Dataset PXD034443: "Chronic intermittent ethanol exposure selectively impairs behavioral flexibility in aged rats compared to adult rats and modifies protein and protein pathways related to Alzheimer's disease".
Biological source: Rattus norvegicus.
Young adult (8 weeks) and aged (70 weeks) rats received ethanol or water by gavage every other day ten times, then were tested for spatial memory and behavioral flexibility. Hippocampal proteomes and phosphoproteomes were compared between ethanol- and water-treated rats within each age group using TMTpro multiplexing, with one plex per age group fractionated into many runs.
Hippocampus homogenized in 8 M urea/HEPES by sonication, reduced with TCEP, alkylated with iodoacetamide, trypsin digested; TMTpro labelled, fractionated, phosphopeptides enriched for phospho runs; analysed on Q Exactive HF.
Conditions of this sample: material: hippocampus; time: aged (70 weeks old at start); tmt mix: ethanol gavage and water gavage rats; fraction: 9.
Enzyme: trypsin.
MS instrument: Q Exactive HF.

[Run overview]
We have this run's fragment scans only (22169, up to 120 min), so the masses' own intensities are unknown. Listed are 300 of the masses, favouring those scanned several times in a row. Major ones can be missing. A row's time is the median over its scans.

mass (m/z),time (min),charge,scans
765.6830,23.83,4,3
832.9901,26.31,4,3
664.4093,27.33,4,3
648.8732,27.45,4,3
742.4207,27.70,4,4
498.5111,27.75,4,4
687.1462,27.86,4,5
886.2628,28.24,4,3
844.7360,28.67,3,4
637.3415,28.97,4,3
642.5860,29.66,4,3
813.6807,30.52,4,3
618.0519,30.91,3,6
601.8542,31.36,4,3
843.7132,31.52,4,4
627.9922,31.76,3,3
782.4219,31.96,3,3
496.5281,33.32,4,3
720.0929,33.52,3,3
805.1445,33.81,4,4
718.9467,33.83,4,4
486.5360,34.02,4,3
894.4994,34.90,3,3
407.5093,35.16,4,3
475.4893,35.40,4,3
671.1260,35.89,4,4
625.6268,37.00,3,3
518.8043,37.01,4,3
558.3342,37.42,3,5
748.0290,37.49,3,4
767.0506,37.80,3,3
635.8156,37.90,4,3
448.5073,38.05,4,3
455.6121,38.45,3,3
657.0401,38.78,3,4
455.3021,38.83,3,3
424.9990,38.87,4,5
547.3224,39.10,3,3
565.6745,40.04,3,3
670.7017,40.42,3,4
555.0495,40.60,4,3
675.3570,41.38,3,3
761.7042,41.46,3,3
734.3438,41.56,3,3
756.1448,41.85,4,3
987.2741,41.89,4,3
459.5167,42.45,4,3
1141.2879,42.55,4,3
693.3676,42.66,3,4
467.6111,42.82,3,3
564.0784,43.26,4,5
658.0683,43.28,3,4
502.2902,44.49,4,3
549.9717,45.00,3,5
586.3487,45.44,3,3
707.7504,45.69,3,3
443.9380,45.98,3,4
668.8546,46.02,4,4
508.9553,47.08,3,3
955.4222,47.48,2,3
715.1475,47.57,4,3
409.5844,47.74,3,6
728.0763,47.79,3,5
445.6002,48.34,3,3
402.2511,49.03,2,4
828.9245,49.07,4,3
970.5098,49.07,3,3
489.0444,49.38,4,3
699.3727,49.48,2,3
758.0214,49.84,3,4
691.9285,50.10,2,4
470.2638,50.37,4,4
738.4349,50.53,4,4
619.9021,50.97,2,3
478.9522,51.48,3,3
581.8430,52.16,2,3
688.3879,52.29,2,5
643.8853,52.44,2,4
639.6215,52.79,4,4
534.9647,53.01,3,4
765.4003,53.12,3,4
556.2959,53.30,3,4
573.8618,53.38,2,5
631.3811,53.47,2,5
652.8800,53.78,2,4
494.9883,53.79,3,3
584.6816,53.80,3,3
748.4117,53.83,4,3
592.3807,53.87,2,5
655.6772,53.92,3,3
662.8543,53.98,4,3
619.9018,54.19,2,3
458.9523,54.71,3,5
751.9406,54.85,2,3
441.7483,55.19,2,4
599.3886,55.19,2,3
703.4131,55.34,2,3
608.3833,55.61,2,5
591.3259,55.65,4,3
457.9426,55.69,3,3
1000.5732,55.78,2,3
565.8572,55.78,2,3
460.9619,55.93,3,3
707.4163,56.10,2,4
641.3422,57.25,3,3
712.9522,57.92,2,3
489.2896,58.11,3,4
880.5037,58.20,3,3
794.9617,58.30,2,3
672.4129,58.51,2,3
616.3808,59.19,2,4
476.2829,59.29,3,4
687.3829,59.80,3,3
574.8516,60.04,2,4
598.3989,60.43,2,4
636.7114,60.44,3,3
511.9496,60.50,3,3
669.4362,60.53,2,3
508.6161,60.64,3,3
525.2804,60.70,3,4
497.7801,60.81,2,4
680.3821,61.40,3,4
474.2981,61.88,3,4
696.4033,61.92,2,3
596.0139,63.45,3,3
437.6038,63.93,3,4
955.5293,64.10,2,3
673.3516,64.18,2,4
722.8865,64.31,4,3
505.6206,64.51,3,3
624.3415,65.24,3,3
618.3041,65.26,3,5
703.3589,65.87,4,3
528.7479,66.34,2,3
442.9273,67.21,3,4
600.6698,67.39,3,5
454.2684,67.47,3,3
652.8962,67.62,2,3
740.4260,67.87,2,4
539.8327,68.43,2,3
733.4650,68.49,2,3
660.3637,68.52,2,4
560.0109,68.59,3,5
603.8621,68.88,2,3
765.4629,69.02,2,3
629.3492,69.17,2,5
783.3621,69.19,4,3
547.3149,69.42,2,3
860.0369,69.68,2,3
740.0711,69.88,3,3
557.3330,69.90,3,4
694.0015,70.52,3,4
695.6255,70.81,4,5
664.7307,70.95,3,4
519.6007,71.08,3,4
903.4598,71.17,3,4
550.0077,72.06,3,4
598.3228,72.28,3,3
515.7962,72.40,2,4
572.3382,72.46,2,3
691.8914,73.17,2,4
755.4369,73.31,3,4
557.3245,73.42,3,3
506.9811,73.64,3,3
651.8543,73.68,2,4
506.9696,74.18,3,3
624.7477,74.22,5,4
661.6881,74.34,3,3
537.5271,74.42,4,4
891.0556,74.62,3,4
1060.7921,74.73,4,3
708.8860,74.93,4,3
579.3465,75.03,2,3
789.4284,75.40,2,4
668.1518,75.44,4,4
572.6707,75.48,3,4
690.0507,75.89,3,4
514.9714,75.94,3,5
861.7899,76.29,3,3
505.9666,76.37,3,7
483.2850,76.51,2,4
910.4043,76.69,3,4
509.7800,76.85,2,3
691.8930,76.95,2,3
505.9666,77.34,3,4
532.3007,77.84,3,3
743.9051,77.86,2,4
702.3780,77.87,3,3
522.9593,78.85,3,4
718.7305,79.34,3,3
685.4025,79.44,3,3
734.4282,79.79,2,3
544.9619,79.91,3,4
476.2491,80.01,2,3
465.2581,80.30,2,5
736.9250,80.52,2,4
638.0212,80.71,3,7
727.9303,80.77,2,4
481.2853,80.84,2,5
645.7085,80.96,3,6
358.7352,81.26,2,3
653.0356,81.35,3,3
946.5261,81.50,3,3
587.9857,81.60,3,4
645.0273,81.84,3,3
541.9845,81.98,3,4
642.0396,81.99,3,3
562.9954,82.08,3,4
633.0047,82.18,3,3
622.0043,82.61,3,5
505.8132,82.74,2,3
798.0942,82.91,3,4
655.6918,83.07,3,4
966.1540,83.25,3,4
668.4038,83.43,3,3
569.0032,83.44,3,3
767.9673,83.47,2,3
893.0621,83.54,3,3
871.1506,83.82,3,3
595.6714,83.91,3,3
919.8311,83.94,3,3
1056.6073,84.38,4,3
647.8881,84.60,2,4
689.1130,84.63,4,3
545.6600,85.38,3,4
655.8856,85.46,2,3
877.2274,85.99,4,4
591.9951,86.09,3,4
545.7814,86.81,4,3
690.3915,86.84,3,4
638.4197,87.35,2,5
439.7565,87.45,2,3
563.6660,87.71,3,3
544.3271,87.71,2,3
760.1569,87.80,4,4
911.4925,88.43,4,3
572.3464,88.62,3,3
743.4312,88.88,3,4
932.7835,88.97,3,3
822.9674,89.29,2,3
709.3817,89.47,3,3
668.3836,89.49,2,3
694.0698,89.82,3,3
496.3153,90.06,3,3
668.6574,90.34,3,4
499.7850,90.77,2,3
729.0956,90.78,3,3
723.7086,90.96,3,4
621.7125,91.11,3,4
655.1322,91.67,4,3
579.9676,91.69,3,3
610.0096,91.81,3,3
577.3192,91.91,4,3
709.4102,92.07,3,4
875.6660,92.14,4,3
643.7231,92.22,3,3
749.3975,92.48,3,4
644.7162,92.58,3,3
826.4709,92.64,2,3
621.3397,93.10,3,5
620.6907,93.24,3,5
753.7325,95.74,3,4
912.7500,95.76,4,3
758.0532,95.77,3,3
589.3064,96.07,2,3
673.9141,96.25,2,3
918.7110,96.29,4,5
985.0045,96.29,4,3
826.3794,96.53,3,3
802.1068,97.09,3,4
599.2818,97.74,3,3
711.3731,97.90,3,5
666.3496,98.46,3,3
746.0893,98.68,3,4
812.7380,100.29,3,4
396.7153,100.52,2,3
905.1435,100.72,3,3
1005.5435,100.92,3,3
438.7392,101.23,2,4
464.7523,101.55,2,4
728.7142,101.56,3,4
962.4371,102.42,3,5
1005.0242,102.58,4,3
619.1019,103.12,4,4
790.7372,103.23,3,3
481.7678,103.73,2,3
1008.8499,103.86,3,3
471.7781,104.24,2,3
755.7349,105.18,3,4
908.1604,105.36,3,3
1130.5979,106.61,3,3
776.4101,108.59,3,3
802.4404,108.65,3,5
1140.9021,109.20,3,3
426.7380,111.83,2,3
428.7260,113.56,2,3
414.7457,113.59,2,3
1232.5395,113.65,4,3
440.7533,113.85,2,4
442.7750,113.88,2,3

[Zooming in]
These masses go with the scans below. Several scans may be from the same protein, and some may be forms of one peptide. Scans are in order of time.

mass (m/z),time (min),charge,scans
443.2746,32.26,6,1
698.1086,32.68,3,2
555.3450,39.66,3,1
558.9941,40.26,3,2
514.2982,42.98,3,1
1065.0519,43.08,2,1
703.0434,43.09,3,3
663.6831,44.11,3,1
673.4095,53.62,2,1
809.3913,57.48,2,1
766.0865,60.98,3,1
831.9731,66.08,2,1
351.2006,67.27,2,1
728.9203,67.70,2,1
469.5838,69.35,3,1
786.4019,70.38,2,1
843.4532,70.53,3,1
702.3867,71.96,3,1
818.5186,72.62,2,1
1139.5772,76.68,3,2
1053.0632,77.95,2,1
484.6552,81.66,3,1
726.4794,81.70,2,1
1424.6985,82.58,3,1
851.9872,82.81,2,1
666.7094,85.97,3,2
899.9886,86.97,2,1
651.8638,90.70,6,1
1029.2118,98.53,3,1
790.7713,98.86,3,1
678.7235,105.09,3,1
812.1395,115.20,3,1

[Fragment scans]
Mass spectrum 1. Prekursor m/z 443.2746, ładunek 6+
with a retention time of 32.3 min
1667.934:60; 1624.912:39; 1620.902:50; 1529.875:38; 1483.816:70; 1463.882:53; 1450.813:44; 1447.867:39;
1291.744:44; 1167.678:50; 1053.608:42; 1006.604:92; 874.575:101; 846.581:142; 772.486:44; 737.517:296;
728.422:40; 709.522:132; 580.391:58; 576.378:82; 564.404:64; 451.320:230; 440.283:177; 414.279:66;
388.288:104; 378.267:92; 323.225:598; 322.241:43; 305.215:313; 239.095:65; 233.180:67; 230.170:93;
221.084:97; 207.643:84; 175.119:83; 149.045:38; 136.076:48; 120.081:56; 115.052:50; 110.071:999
Identified fragments: none made
Top hit: unidentified

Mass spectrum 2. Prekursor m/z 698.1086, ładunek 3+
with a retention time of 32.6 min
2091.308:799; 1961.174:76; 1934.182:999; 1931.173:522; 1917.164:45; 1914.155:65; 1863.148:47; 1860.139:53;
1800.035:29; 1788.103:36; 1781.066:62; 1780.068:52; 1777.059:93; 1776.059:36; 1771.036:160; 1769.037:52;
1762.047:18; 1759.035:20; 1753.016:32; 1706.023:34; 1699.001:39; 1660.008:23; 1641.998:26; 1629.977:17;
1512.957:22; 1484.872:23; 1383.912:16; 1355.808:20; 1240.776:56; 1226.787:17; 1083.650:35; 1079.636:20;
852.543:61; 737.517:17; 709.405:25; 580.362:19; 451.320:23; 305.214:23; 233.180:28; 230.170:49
Identified fragments:
* 852.543 = b2
* 1240.776 = y5
* 1641.998 = b6
* 709.405 = y3
* 305.214 = tag ion
* 451.320 = y1
* 1512.957 = b5
* 1355.808 = y6
* 580.362 = y2
* 737.517 = b1
* 1383.912 = b4
Top hit: [TMTpro]-K[TMTpro]DK[TMTpro]VEEK[TMTpro]
Estimated confidence: good, 90%
Other possibilities: none found

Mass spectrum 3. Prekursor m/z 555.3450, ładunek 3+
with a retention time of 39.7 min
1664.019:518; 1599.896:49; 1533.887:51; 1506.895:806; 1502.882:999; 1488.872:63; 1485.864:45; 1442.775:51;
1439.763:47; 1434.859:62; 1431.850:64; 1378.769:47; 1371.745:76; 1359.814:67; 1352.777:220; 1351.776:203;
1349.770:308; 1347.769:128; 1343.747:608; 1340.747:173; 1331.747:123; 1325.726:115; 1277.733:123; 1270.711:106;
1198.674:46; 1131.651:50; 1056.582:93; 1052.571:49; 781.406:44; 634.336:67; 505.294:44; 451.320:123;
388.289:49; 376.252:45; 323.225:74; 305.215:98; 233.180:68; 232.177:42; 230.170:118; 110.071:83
Identified fragments: none made
Top hit: no confident match

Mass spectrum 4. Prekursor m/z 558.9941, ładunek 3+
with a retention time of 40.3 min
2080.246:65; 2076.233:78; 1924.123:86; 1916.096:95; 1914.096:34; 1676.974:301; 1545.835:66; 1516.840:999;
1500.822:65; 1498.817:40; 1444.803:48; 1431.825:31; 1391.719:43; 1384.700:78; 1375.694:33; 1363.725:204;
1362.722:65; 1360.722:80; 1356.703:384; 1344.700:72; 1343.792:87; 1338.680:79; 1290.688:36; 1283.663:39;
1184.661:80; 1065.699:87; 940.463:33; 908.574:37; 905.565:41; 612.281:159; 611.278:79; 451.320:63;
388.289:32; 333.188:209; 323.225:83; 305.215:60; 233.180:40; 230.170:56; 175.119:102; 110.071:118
Identified fragments:
* 333.188 = y3
* 175.119 = y1
* 611.278 = y5
* 305.215 = tag ion
Top hit: [TMTpro]-K[TMTpro]LVDYDSAR
Estimated confidence: good, 90%
Other possibilities: none found

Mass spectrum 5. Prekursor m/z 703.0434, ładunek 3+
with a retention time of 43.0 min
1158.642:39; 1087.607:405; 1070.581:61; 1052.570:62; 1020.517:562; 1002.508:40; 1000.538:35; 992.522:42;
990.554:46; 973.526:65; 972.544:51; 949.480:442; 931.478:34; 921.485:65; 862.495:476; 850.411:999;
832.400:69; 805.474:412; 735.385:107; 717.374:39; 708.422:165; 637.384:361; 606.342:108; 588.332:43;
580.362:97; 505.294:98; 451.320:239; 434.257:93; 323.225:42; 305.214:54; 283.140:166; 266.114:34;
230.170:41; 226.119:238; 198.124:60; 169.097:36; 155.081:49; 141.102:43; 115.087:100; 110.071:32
Identified fragments:
* 850.411 = b5
* 1020.517 = b7
* 862.495 = y6
* 949.480 = b6
* 805.474 = y5
* 1087.607 = y8
* 637.384 = y3
* 451.320 = y1
* 226.119 = PQ internal
* 283.140 = PQG internal
* 708.422 = y4
* 606.342 = b3
* 735.385 = b4
* 505.294 = b2
* 580.362 = y2
* 434.257 = b1
* 832.400 = b5-H2O
* 973.526 = y7-NH3
* 921.485 = a6
* 1070.581 = y8-NH3
* 198.124 = PQ-CO internal
* 305.214 = tag ion
* 972.544 = y7-H2O
* 155.081 = GP internal
* 990.554 = y7
* 141.102 = AP-CO internal
* 588.332 = b3-H2O
* 992.522 = a7
* 1002.508 = b7-H2O
* 1158.642 = y9
* 717.374 = b4-H2O
* 169.097 = AP internal
* 931.478 = b6-H2O
Top hit: [TMTpro]-EATEDVAPQGPAGEK[TMTpro]
Estimated confidence: firm, 99%
Other possibilities: none found

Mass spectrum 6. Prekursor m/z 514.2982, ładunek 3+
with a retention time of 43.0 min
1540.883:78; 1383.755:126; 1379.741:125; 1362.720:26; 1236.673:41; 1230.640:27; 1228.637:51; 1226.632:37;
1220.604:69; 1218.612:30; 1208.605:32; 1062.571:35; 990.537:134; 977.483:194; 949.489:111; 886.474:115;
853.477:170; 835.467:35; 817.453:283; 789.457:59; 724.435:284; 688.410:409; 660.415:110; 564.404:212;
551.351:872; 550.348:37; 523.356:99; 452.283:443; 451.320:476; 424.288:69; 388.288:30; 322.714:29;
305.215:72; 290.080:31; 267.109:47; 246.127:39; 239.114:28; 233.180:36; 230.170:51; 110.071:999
Identified fragments:
* 110.071 = immonium H
* 551.351 = b2
* 451.320 = y1
* 452.283 = b1
* 688.410 = b3
* 724.435 = y3
* 817.453 = b4
* 564.404 = y2
* 977.483 = b5
* 853.477 = y4
* 990.537 = y5
* 949.489 = a5
* 660.415 = a3
* 523.356 = a2
* 1540.883 = prec
* 305.215 = tag ion
* 424.288 = a1
* 789.457 = a4
* 267.109 = HE internal
* 835.467 = y4-H2O
* 290.080 = EC[Carbamidomethyl] internal
* 239.114 = HE-CO internal
Top hit: [TMTpro]-FVHEC[Carbamidomethyl]IK[TMTpro]
Estimated confidence: firm, 99%
Other possibilities: none found

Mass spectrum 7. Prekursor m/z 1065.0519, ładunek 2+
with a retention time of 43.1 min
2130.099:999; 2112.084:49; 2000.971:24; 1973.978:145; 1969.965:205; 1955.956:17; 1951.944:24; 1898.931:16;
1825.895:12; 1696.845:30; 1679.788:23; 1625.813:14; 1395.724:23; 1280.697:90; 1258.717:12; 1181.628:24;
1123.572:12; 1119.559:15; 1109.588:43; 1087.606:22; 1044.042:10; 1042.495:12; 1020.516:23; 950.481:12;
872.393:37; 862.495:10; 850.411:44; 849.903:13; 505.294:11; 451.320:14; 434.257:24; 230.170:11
Identified fragments:
* 850.411 = b5
* 1109.588 = y8
* 434.257 = b1
* 1020.516 = b7
* 451.320 = y1
* 505.294 = b2
Top hit: [TMTpro]-EATEDVAPQGPAGEK[TMTpro] and a sodium ion in place of a proton (+21.982 Da), position not fixed by the fragments
Estimated confidence: tentative, 40%
Other possibilities: none found

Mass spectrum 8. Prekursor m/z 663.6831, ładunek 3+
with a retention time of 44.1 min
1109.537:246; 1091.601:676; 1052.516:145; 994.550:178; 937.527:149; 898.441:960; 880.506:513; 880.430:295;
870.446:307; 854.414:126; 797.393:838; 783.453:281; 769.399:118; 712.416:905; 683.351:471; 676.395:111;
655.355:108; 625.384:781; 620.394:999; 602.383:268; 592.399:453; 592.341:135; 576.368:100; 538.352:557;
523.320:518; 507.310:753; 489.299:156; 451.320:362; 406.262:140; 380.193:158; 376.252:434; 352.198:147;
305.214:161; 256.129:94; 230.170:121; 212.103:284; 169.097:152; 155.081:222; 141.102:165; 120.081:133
Identified fragments:
* 898.441 = b5
* 712.416 = y4
* 797.393 = b4
* 625.384 = y3
* 1091.601 = y9
* 538.352 = y2
* 523.320 = b2
* 880.506 = y6
* 683.351 = b3
* 376.252 = b1
* 451.320 = y1
* 870.446 = a5
* 880.430 = b5-H2O
* 212.103 = PGG internal
* 783.453 = y5
* 1109.537 = b8
* 155.081 = PG internal
* 994.550 = y8
* 141.102 = PA-CO internal
* 305.214 = tag ion
* 380.193 = PGGPA internal
* 169.097 = PA internal
* 937.527 = y7
* 1052.516 = b7
* 120.081 = immonium F
* 769.399 = a4
* 655.355 = a3
* 256.129 = TPG internal
Top hit: [TMTpro]-AFC[Carbamidomethyl]NTPGGPASSSK[TMTpro]
Estimated confidence: firm, 99%
Other possibilities: none found

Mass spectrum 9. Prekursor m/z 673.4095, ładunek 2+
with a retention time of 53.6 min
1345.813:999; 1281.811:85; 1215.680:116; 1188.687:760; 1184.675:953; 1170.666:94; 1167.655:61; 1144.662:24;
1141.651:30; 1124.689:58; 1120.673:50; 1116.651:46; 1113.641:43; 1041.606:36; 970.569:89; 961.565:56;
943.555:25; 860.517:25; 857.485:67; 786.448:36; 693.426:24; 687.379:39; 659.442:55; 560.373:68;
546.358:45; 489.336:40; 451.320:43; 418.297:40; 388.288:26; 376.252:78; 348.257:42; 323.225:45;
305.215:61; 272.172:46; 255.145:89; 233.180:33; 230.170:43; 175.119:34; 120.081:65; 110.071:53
Identified fragments:
* 1345.813 = prec
* 970.569 = y10
* 255.145 = y2-NH3
* 376.252 = b1
* 560.373 = b3
* 857.485 = y9
* 305.215 = tag ion
* 961.565 = b8
* 659.442 = b4
* 272.172 = y2
* 348.257 = a1
* 489.336 = b2
* 687.379 = y7
* 786.448 = y8
* 175.119 = y1
* 860.517 = b7
* 943.555 = b8-H2O
Top hit: [TMTpro]-ALAVSGGTLPR
Estimated confidence: firm, 99%
Other possibilities: none found

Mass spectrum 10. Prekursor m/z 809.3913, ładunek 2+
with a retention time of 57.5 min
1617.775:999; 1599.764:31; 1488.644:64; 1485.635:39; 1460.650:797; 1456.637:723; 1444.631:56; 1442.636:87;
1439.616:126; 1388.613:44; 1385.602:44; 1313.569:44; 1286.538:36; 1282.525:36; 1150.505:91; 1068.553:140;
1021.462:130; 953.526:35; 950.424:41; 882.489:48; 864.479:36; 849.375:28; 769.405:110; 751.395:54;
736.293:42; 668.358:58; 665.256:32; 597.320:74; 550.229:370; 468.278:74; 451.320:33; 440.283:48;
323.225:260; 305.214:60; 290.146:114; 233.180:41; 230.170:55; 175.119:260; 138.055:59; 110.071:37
Identified fragments:
* 1617.775 = prec
* 550.229 = y4
* 175.119 = y1
* 1068.553 = b7
* 1021.462 = y9
* 290.146 = y2
* 769.405 = b4
* 1150.505 = y10
* 597.320 = b2
* 468.278 = b1
* 305.214 = tag ion
* 668.358 = b3
* 751.395 = b4-H2O
* 440.283 = a1
* 882.489 = b5
* 736.293 = y6
* 950.424 = y8
* 864.479 = b5-H2O
* 953.526 = b6
* 665.256 = y5
* 849.375 = y7
Top hit: [TMTpro]-YEATIADMEDR
Estimated confidence: firm, 99%
Other possibilities: none found

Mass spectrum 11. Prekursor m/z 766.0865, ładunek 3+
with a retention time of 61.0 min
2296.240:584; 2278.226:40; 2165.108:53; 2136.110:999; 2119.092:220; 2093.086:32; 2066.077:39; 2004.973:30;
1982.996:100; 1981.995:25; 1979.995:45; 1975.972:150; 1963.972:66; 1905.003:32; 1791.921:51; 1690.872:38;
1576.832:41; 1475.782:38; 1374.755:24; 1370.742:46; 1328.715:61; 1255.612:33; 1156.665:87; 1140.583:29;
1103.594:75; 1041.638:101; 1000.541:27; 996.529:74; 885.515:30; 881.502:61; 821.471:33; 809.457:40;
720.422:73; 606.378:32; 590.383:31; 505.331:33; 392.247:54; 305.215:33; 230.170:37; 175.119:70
Identified fragments:
* 2296.240 = prec
* 1041.638 = y6
* 1156.665 = y7
* 720.422 = b4
* 175.119 = y1
* 1328.715 = y9
* 392.247 = b1
* 1791.921 = y13
* 1576.832 = y11
* 1475.782 = y10
* 1690.872 = y12
* 821.471 = b5
* 305.215 = tag ion
* 1255.612 = b9
* 505.331 = b2
* 1905.003 = y14
* 606.378 = b3
* 1140.583 = b8
Top hit: [TMTpro]-SLTNTFGDDK[TMTpro]YSLAR
Estimated confidence: firm, 99%
Other possibilities: none found

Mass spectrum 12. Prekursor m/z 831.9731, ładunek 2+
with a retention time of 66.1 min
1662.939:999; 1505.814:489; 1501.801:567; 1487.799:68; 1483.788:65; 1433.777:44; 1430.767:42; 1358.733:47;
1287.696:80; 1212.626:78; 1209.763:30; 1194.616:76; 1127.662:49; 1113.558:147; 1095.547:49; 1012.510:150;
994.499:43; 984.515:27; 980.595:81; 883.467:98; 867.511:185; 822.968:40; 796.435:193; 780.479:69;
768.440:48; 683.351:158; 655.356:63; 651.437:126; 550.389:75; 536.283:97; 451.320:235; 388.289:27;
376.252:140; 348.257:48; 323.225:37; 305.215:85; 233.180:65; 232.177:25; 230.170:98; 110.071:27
Identified fragments:
* 1662.939 = prec
* 451.320 = y1
* 796.435 = b4
* 867.511 = y5
* 683.351 = b3
* 1012.510 = b6
* 1113.558 = b7
* 376.252 = b1
* 651.437 = y3
* 883.467 = b5
* 536.283 = b2
* 305.215 = tag ion
* 980.595 = y6
* 1287.696 = y8
* 1212.626 = b8
* 1194.616 = b8-H2O
* 550.389 = y2
* 780.479 = y4
* 655.356 = a3
* 1095.547 = b7-H2O
* 1127.662 = y7
* 768.440 = a4
* 348.257 = a1
* 994.499 = b6-H2O
* 822.968 = prec-H2O++
* 984.515 = a6
Top hit: [TMTpro]-AC[Carbamidomethyl]FLSETVK[TMTpro]
Estimated confidence: firm, 99%
Other possibilities: none found

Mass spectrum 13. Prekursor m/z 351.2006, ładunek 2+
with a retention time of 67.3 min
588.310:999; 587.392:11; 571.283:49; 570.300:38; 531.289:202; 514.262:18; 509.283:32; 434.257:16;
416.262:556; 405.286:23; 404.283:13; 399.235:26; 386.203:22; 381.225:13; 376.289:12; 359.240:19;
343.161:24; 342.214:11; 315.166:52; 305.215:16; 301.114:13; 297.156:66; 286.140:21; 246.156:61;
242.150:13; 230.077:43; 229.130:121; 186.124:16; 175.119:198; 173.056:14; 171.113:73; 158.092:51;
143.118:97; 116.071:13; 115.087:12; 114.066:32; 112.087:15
Identified fragments:
* 416.262 = y4
* 175.119 = y1
* 229.130 = y2-NH3
* 246.156 = y2
* 315.166 = a4
* 158.092 = y1-NH3
* 399.235 = y4-NH3
* 343.161 = b4
* 286.140 = b3
* 359.240 = y3
* 112.087 = immonium R-NH3
* 242.150 = AGL internal
* 342.214 = y3-NH3
Top hit: [Acetyl]-ATAGLAR
Estimated confidence: fair, 65%
Other possibilities: none found

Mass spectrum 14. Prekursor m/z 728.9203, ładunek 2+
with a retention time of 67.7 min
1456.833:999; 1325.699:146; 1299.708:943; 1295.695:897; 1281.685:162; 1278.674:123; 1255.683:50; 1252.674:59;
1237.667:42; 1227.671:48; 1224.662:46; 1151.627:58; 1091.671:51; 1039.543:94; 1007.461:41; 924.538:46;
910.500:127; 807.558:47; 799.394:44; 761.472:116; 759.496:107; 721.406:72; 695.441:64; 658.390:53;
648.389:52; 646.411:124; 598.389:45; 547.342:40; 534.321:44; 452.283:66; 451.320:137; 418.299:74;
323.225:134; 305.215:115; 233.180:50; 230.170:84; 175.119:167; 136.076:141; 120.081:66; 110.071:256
Identified fragments:
* 1456.833 = prec
* 175.119 = y1
* 136.076 = immonium Y
* 910.500 = y8
* 761.472 = b4
* 305.215 = tag ion
* 1039.543 = y9
* 418.299 = b1
* 1151.627 = b8-H2O
* 648.389 = b3
* 924.538 = b5
* 547.342 = b2
Top hit: [TMTpro]-LETLYGTSIR
Estimated confidence: firm, 99%
Other possibilities: none found

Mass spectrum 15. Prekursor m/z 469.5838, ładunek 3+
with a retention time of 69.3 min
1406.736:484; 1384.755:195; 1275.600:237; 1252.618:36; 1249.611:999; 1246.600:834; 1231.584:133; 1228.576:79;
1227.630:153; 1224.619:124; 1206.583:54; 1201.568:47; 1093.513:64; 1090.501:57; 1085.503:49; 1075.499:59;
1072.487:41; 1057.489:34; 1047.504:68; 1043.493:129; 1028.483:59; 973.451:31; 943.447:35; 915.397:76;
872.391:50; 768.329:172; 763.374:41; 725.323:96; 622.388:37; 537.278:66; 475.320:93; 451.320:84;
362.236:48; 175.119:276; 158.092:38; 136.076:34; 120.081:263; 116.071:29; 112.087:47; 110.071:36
Identified fragments:
* 1406.736 = prec
* 175.119 = y1
* 120.081 = immonium F
* 768.329 = y6-NH3
* 475.320 = b2
* 915.397 = y7-NH3
* 537.278 = y4
* 1028.483 = y8-NH3
* 362.236 = b1
* 112.087 = immonium R-NH3
* 158.092 = y1-NH3
* 622.388 = b3
Top hit: [TMTpro]-GLFPENFTR with a sodium ion in place of a proton (+21.982 Da) (unlocalised)
Estimated confidence: good, 90%
Other possibilities: none found

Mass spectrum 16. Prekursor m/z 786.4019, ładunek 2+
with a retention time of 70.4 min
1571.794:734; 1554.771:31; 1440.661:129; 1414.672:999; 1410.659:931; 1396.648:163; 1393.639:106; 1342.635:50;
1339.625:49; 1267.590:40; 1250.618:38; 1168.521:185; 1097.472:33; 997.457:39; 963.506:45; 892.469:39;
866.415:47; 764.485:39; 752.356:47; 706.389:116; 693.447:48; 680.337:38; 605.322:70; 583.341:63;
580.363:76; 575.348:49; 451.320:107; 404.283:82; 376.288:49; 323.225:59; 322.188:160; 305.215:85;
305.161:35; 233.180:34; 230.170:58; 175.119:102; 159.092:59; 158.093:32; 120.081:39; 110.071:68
Identified fragments:
* 1571.794 = prec
* 1168.521 = y10
* 322.188 = y2
* 706.389 = b4
* 175.119 = y1
* 305.215 = tag ion
* 404.283 = b1
* 159.092 = immonium W
* 376.288 = a1
* 575.348 = b3
* 866.415 = y7
* 963.506 = b6
* 997.457 = y8
* 892.469 = b5
* 120.081 = immonium F
* 1250.618 = b9
* 680.337 = y6
* 305.161 = y2-NH3
* 158.093 = y1-NH3
Top hit: [TMTpro]-VGNMWASAEFR
Estimated confidence: firm, 99%
Other possibilities: none found

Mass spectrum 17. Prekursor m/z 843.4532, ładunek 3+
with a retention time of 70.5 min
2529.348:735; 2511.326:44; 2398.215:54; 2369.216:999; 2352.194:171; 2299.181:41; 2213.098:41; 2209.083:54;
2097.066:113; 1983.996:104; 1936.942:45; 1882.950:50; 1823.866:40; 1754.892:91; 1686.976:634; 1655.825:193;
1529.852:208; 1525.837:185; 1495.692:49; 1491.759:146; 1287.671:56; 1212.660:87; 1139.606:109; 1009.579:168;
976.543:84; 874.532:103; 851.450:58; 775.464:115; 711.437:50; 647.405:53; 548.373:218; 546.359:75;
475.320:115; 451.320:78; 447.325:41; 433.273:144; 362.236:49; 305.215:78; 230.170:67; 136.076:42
Identified fragments:
* 1009.579 = y5
* 1491.759 = y9
* 433.273 = b1
* 775.464 = b4
* 874.532 = b5
* 305.215 = tag ion
* 451.320 = y1
* 546.359 = b2
* 1287.671 = y7
* 647.405 = b3
* 136.076 = immonium Y
Top hit: [TMTpro]-QITQVYGFYDEC[Carbamidomethyl]LRK[TMTpro]
Estimated confidence: firm, 99%
Other possibilities: none found

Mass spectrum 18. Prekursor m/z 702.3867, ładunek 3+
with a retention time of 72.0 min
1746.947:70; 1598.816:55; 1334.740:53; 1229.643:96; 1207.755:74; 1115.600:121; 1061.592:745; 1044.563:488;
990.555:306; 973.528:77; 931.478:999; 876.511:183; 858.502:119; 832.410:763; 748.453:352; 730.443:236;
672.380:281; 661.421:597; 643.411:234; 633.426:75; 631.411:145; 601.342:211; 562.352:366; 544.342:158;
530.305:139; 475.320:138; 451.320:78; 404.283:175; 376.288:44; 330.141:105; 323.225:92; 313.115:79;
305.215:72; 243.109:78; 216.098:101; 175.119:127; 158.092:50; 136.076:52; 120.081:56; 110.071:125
Identified fragments:
* 931.478 = y9
* 832.410 = y8
* 1061.592 = b8
* 661.421 = b4
* 1044.563 = y10
* 562.352 = b3
* 748.453 = b5
* 990.555 = b7
* 672.380 = y7
* 730.443 = b5-H2O
* 643.411 = b4-H2O
* 601.342 = y6
* 876.511 = b6
* 404.283 = b1
* 544.342 = b3-H2O
* 530.305 = y5
* 475.320 = b2
* 175.119 = y1
* 1115.600 = y11
* 858.502 = b6-H2O
* 330.141 = SQN internal
* 216.098 = SQ internal
* 1229.643 = y12
* 243.109 = QN internal
* 973.528 = b7-NH3
* 633.426 = a4
* 305.215 = tag ion
* 158.092 = y1-NH3
* 376.288 = a1
Top hit: [TMTpro]-VASVSQNAIVC[Carbamidomethyl]AAGNIAR
Estimated confidence: firm, 99%
Other possibilities: none found

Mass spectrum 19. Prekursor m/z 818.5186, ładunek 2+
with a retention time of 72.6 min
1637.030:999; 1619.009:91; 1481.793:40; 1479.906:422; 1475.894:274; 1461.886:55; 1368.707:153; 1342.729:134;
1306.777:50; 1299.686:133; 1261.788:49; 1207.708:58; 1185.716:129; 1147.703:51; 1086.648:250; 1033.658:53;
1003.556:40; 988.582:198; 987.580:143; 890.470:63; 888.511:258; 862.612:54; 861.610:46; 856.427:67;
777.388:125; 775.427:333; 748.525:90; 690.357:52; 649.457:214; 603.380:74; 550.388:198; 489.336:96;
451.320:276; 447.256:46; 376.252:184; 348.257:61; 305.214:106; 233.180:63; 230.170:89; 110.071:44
Identified fragments:
* 775.427 = b5
* 451.320 = y1
* 888.511 = b6
* 1086.648 = b8
* 649.457 = y3
* 550.388 = y2
* 376.252 = b1
* 987.580 = b7
* 1185.716 = b9
* 305.214 = tag ion
* 489.336 = b2
* 748.525 = y4
* 603.380 = b3
* 348.257 = a1
* 1033.658 = y7
* 1147.703 = y8
* 861.610 = y5
Top hit: [TMTpro]-ALNGDLVVVK[TMTpro]
Estimated confidence: firm, 99%
Other possibilities: none found

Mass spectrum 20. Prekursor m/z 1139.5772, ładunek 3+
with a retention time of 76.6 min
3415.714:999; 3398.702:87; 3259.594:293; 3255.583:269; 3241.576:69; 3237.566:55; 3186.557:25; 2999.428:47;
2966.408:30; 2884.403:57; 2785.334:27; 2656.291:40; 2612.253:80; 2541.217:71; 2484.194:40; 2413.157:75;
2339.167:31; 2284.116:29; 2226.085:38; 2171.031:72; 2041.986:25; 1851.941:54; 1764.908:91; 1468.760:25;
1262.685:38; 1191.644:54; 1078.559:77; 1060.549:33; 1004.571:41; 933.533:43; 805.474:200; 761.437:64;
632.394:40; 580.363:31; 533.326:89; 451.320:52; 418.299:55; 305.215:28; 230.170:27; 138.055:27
Identified fragments:
* 805.474 = y4
* 1764.908 = y14
* 533.326 = b2
* 2612.253 = b23
* 1078.559 = b7
* 2413.157 = b20
* 2171.031 = b18
* 2541.217 = b22
* 761.437 = b4
* 2884.403 = y25
* 418.299 = b1
* 1851.941 = y15
* 1191.644 = b8
* 451.320 = y1
* 2999.428 = y26
* 933.533 = y6
* 1004.571 = y7
* 2484.194 = b21
* 632.394 = b3
* 2656.291 = y23
* 1262.685 = b9
* 2226.085 = y19
* 1060.549 = b7-H2O
* 580.363 = y2
* 2339.167 = y20
* 2966.408 = b26
* 2284.116 = b19
* 305.215 = tag ion
* 2785.334 = y24
* 1468.760 = y11
Top hit: [TMTpro]-IDVESTELASSESPQAAELEAGAPQEK[TMTpro] plus a sodium ion in place of a proton (+21.982 Da), site not determined
Estimated confidence: good, 90%
Other possibilities: none found

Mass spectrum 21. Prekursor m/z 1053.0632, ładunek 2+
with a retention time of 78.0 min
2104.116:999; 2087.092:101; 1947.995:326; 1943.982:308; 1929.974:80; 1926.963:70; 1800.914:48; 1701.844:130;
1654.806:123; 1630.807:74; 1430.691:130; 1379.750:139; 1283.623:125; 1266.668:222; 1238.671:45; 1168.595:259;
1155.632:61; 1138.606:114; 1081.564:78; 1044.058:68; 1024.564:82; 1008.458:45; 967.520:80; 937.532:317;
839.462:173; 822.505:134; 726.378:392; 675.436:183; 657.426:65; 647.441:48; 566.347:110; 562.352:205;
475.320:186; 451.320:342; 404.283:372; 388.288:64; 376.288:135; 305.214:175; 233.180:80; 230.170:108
Identified fragments:
* 726.378 = y3
* 404.283 = b1
* 451.320 = y1
* 937.532 = b6
* 1168.595 = y7
* 1266.668 = b9
* 562.352 = b3
* 475.320 = b2
* 675.436 = b4
* 305.214 = tag ion
* 839.462 = y4
* 1379.750 = b10
* 376.288 = a1
* 822.505 = b5
* 1430.691 = y9
* 1701.844 = y12
* 1283.623 = y8
* 1654.806 = b12
* 1138.606 = b8
* 566.347 = y2
* 1024.564 = b7
* 967.520 = y5
* 1081.564 = y6
* 1630.807 = y11
* 1044.058 = prec-H2O++
* 657.426 = b4-H2O
* 647.441 = a4
* 1238.671 = a9
Top hit: [TMTpro]-VASLFDSNQIC[Carbamidomethyl]DK[TMTpro]
Estimated confidence: firm, 99%
Other possibilities: none found

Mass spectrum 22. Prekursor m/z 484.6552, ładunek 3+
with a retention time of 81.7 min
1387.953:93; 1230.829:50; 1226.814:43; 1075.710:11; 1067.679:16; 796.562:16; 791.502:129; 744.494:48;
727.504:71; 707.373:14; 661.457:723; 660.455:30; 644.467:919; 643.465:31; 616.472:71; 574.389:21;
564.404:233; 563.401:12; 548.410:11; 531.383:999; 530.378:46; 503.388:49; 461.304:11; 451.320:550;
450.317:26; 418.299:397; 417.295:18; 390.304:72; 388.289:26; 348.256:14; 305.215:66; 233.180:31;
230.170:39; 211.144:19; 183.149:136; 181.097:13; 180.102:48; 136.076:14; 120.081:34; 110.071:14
Identified fragments:
* 531.383 = b2
* 644.467 = b3
* 661.457 = y3
* 451.320 = y1
* 418.299 = b1
* 564.404 = y2
* 183.149 = PL-CO internal
* 791.502 = b4
* 390.304 = a1
* 727.504 = b4-CH4SO
* 616.472 = a3
* 305.215 = tag ion
* 503.388 = a2
* 744.494 = y4-CH4SO
* 211.144 = PL internal
Top hit: [TMTpro]-LLLM[Oxidation]PLK[TMTpro]
Estimated confidence: firm, 99%
Other possibilities: none found

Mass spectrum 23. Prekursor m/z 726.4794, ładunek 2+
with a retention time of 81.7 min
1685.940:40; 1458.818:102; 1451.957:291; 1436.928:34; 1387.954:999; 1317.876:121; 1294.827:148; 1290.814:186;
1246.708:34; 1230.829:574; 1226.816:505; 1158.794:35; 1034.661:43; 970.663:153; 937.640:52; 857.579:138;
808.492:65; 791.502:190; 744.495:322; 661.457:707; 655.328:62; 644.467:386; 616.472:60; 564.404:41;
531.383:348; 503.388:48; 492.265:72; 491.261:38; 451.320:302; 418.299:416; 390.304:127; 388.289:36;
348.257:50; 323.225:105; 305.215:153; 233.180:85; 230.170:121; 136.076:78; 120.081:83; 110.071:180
The same neutral mass as scan 22, at another charge and at about the same time. Recurring here: that scan's b1, b2, b3, b4, y1, y2 and y3.
Identified fragments:
* 661.457 = y3
* 418.299 = b1
* 644.467 = b3
* 531.383 = b2
* 744.495 = y4-CH4SO
* 451.320 = y1
* 1451.957 = prec
* 791.502 = b4
* 305.215 = tag ion
* 970.663 = y6-CH4SO
* 857.579 = y5-CH4SO
* 390.304 = a1
* 808.492 = y4
* 616.472 = a3
* 937.640 = b6-CH4SO
* 503.388 = a2
* 1034.661 = y6
* 564.404 = y2
Top hit: [TMTpro]-LLLM[Oxidation]PLK[TMTpro]
Estimated confidence: firm, 99%
Other possibilities: none found

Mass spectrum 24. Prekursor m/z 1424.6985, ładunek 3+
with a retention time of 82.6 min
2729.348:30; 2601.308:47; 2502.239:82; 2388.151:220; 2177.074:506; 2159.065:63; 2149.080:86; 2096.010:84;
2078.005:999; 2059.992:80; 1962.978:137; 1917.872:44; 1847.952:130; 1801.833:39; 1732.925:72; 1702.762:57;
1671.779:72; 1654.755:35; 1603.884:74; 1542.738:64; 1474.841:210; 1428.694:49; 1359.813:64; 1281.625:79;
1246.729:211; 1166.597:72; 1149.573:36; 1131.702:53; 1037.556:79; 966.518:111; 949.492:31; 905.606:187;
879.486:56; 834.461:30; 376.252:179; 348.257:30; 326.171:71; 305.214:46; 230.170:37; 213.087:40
Identified fragments:
* 2078.005 = b13
* 2177.074 = b14
* 1246.729 = b6
* 1474.841 = b8
* 905.606 = b3
* 376.252 = b1
* 1962.978 = b12
* 1847.952 = b11
* 966.518 = y6
* 2149.080 = a14
* 2096.010 = y16
* 2502.239 = b17
* 2059.992 = b13-H2O
* 1037.556 = y7
* 1281.625 = y9
* 1603.884 = b9
* 1166.597 = y8
* 1732.925 = b10
* 1671.779 = y12
* 326.171 = PDL internal
* 1359.813 = b7
* 1542.738 = y11
* 2159.065 = b14-H2O
* 879.486 = y5
* 1131.702 = b5
* 1428.694 = y10
* 2601.308 = b18
* 305.214 = tag ion
* 213.087 = PD internal
* 1149.573 = y8-NH3
* 1654.755 = y12-NH3
* 949.492 = y6-NH3
* 348.257 = a1
Top hit: [TMTpro]-APK[TMTpro]PEDIDEEDDDVPDLVENFDEASK[TMTpro]NEAN
Estimated confidence: firm, 99%
Other possibilities: none found

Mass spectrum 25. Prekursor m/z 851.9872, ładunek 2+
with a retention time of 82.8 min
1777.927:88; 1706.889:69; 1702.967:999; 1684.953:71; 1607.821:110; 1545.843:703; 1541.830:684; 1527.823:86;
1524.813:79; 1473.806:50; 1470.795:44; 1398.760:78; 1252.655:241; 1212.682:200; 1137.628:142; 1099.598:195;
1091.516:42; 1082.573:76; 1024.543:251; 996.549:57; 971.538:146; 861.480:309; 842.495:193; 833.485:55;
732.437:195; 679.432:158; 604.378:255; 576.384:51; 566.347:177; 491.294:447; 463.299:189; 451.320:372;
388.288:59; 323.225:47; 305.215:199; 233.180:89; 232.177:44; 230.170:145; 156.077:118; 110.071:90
Identified fragments:
* 1702.967 = prec
* 491.294 = b1
* 451.320 = y1
* 861.480 = b4
* 604.378 = b2
* 1024.543 = b5
* 1252.655 = b7
* 1212.682 = y7
* 305.215 = tag ion
* 732.437 = b3
* 1099.598 = y6
* 842.495 = y4
* 463.299 = a1
* 566.347 = y2
* 679.432 = y3
* 971.538 = y5
* 1137.628 = b6
* 1082.573 = y6-NH3
* 996.549 = a5
* 833.485 = a4
* 576.384 = a2
Top hit: [TMTpro]-WIQEYLDK[TMTpro]
Estimated confidence: firm, 99%
Other possibilities: none found

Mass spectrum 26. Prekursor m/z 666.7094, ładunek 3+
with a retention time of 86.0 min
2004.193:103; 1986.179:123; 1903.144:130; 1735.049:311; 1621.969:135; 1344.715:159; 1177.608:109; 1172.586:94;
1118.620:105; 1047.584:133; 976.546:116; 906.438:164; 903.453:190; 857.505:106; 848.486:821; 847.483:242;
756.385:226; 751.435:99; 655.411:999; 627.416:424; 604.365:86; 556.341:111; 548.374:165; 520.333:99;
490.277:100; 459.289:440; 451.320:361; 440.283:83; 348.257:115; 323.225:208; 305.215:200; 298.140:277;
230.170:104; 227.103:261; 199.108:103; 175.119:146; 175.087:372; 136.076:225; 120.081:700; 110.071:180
Identified fragments:
* 655.411 = b4
* 120.081 = immonium F
* 459.289 = b2
* 627.416 = a4
* 298.140 = PEA internal
* 847.483 = y7
* 305.215 = tag ion
* 175.119 = y1
* 556.341 = b3
* 490.277 = y4
Top hit: [TMTpro]-PGPVPEAAQPFLFAPR
Estimated confidence: good, 85%
Other possibilities: none found

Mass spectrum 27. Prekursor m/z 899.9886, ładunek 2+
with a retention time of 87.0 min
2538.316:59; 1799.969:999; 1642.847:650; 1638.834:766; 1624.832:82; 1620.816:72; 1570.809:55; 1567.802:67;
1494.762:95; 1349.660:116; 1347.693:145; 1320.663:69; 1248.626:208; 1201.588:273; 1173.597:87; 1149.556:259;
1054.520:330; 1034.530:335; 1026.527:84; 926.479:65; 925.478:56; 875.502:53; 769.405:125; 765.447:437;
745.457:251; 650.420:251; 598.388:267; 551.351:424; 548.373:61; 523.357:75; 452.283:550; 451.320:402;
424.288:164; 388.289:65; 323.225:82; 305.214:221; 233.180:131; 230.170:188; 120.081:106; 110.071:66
Identified fragments:
* 452.283 = b1
* 765.447 = b4
* 551.351 = b2
* 451.320 = y1
* 1034.530 = y5
* 1054.520 = b6
* 1201.588 = b7
* 598.388 = y2
* 1149.556 = y6
* 745.457 = y3
* 650.420 = b3
* 305.214 = tag ion
* 1248.626 = y7
* 424.288 = a1
* 1347.693 = y8
* 120.081 = immonium F
* 1173.597 = a7
* 1026.527 = a6
* 523.357 = a2
* 926.479 = b5 isotope
* 925.478 = b5
Top hit: [TMTpro]-FVVDC[Carbamidomethyl]EFFK[TMTpro]
Estimated confidence: firm, 99%
Other possibilities: none found

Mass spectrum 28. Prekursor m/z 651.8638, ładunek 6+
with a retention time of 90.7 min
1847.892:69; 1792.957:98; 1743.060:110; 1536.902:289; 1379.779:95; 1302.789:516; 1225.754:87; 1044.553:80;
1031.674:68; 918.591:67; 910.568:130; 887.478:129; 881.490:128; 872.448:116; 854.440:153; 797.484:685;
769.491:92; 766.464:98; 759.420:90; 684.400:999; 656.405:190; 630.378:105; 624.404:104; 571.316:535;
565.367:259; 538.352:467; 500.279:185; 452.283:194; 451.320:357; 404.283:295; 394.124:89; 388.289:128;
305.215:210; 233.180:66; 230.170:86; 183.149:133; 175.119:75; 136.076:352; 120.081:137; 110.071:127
Identified fragments: none made
Top hit: not identified

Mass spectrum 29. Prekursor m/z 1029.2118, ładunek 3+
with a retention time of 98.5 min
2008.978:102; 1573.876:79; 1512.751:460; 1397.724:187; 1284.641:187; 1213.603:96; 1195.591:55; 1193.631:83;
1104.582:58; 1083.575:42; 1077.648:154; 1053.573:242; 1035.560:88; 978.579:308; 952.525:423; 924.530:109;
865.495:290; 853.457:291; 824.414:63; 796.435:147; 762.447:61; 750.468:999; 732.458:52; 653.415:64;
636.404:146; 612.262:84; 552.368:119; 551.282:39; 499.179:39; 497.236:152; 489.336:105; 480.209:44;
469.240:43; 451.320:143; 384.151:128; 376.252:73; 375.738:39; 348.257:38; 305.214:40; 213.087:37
Identified fragments:
* 750.468 = y4
* 1512.751 = b11
* 952.525 = b6
* 978.579 = y6
* 853.457 = b5
* 865.495 = y5
* 1053.573 = b7
* 1284.641 = b9
* 1397.724 = b10
* 1077.648 = y7
* 497.236 = PDGNL internal
* 796.435 = b4
* 636.404 = b3
* 451.320 = y1
* 384.151 = PDGN internal
* 552.368 = y2
* 924.530 = a6
* 489.336 = b2
* 2008.978 = b16
* 1213.603 = b8
* 1035.560 = b7-H2O
* 1573.876 = y12
* 376.252 = b1
* 653.415 = y3
* 1195.591 = b8-H2O
* 732.458 = y4-H2O
* 305.214 = tag ion
* 375.738 = y4++
* 348.257 = a1
* 213.087 = DP internal
Top hit: [TMTpro]-ALFC[Carbamidomethyl]GVTC[Carbamidomethyl]ALDPDGNLVLDPTTK[TMTpro]
Estimated confidence: firm, 99%
Other possibilities: none found

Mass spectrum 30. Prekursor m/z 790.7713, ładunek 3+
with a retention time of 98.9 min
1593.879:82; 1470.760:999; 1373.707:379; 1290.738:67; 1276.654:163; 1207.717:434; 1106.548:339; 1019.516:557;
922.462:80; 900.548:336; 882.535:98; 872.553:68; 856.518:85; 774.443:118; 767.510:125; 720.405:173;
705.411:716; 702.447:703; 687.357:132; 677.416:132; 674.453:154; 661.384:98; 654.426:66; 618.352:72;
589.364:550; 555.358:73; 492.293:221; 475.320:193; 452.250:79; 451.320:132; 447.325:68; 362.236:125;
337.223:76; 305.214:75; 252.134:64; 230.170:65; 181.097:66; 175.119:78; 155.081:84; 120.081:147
Identified fragments:
* 1470.760 = y14
* 702.447 = b4
* 1019.516 = y9
* 589.364 = b3
* 1373.707 = y13
* 1106.548 = y10
* 900.548 = b6
* 492.293 = y4
* 475.320 = b2
* 720.405 = y6
* 1276.654 = y12
* 674.453 = a4
* 120.081 = immonium F
* 687.357 = y13++
* 362.236 = b1
* 882.535 = b6-H2O
* 155.081 = PG internal
* 922.462 = y8
* 452.250 = PPGLS internal
* 175.119 = y1
* 305.214 = tag ion
* 447.325 = a2
* 872.553 = a6
* 252.134 = PPG internal
Top hit: [TMTpro]-GINLPTPPGLSPSDLDAFVR
Estimated confidence: firm, 99%
Other possibilities: none found

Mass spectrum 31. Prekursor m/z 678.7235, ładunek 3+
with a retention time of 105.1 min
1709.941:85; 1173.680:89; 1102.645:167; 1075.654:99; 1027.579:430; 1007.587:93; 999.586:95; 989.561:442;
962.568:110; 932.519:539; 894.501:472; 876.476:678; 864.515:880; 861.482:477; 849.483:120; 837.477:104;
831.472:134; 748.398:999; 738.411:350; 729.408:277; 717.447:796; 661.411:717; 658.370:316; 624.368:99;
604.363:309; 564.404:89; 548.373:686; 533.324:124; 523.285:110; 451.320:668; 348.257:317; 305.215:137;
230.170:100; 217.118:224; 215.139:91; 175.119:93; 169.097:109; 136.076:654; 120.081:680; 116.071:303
Identified fragments:
* 748.398 = b5
* 120.081 = immonium F
* 876.476 = y7
* 932.519 = b7
* 861.482 = b6
* 989.561 = y8
* 658.370 = y5
* 729.408 = y6
* 1102.645 = y9
* 305.215 = tag ion
* 523.285 = b2
* 175.119 = y1
* 1173.680 = y10
Top hit: [TMTpro]-MSPGALAIIFAPC[Carbamidomethyl]LLR
Estimated confidence: firm, 99%
Other possibilities: none found

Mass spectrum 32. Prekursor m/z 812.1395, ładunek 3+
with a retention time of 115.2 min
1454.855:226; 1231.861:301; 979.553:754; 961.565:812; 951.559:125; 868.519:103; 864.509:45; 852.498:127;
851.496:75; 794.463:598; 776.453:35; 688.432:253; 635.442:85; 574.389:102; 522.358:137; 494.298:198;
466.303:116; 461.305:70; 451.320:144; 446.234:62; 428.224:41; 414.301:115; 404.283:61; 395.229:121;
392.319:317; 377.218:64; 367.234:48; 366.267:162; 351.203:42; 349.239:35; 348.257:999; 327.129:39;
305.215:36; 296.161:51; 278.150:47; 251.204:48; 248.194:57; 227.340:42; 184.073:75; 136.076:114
Identified fragments: none made
Top hit: no reliable match

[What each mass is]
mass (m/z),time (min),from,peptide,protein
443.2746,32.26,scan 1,unknown,-
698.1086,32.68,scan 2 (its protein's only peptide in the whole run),[TMTpro]-K[TMTpro]DK[TMTpro]VEEK[TMTpro],Ptms (rests on one peptide)
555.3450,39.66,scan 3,unknown,-
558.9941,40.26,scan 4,[TMTpro]-K[TMTpro]LVDYDSAR,Amph (or a close relative)
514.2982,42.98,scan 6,[TMTpro]-FVHEC[Carbamidomethyl]IK[TMTpro],Pgap1
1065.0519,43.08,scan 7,"[TMTpro]-EATEDVAPQGPAGEK[TMTpro] plus a sodium ion in place of a proton (+21.982 Da), site not determined (only a guess)","Amph, if the peptide is right"
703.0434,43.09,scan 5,[TMTpro]-EATEDVAPQGPAGEK[TMTpro],Amph
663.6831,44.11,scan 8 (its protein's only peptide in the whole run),[TMTpro]-AFC[Carbamidomethyl]NTPGGPASSSK[TMTpro],Osbp2 (rests on one peptide)
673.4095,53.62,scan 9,[TMTpro]-ALAVSGGTLPR,Tamalin
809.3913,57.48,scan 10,[TMTpro]-YEATIADMEDR,Myh14
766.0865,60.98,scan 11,[TMTpro]-SLTNTFGDDK[TMTpro]YSLAR,Dis3l2
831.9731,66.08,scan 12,[TMTpro]-AC[Carbamidomethyl]FLSETVK[TMTpro],L2hgdh
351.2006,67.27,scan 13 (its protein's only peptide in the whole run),[Acetyl]-ATAGLAR (uncertain),"Alg3, if the peptide is right (rests on one peptide)"
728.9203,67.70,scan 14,[TMTpro]-LETLYGTSIR,Tamalin
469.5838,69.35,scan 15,"[TMTpro]-GLFPENFTR plus a sodium ion in place of a proton (+21.982 Da), site not determined",Amph
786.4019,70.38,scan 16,[TMTpro]-VGNMWASAEFR,Sec16a
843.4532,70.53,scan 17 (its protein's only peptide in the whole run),[TMTpro]-QITQVYGFYDEC[Carbamidomethyl]LRK[TMTpro],Ppp2ca (or a close relative) (rests on one peptide)
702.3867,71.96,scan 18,[TMTpro]-VASVSQNAIVC[Carbamidomethyl]AAGNIAR,Nup155
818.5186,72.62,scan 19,[TMTpro]-ALNGDLVVVK[TMTpro],Dis3l2
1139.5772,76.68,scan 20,"[TMTpro]-IDVESTELASSESPQAAELEAGAPQEK[TMTpro], carrying a sodium ion in place of a proton (+21.982 Da) at an undetermined site",Amph
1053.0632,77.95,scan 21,[TMTpro]-VASLFDSNQIC[Carbamidomethyl]DK[TMTpro],Epm2aip1
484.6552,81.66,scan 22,[TMTpro]-LLLM[Oxidation]PLK[TMTpro],Slc4a4
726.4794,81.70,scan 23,[TMTpro]-LLLM[Oxidation]PLK[TMTpro],Slc4a4
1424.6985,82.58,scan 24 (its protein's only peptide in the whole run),[TMTpro]-APK[TMTpro]PEDIDEEDDDVPDLVENFDEASK[TMTpro]NEAN,Btf3l4 (rests on one peptide)
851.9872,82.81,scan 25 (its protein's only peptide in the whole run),[TMTpro]-WIQEYLDK[TMTpro],Cxcl12 (rests on one peptide)
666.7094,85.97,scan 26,[TMTpro]-PGPVPEAAQPFLFAPR,Myh14
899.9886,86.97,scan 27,[TMTpro]-FVVDC[Carbamidomethyl]EFFK[TMTpro],Pgap1
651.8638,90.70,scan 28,unknown,-
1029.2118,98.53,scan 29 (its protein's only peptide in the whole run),[TMTpro]-ALFC[Carbamidomethyl]GVTC[Carbamidomethyl]ALDPDGNLVLDPTTK[TMTpro],Exosc5 (rests on one peptide)
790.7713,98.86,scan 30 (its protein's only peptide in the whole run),[TMTpro]-GINLPTPPGLSPSDLDAFVR,Cc2d1a (rests on one peptide)
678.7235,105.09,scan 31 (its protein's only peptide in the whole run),[TMTpro]-MSPGALAIIFAPC[Carbamidomethyl]LLR,Myo9b (rests on one peptide)
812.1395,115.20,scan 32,unknown,-

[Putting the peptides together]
- Scans 4, 5, 15 and 20: 4 peptides of Amphiphysin (Amph, O08838). These scans cover residues 141-149, 502-528, 557-571 and 672-680 of its 683 residues. 1 of the peptides could also come from a close relative. Scan 7 may belong here too.
- Scans 6 and 27: 2 peptides of GPI inositol-deacylase (Pgap1, Q765A7). These scans cover residues 146-152 and 451-459 of its 922 residues.
- Scans 9 and 14: 2 peptides of General receptor for phosphoinositides 1-associated scaffold protein (Tamalin, Q8R4T5). These scans cover residues 69-79 and 183-192 of its 394 residues.
- Scans 10 and 26: 2 peptides of Myosin heavy chain 14 (Myh14, A0A8I6A9A3). These scans cover residues 17-32 and 1094-1104 of its 2041 residues.
- Scans 11 and 19: 2 peptides of DIS3-like exonuclease 2 (Dis3l2, A0A0G2K6W6). These scans cover residues 105-114 and 655-669 of its 890 residues.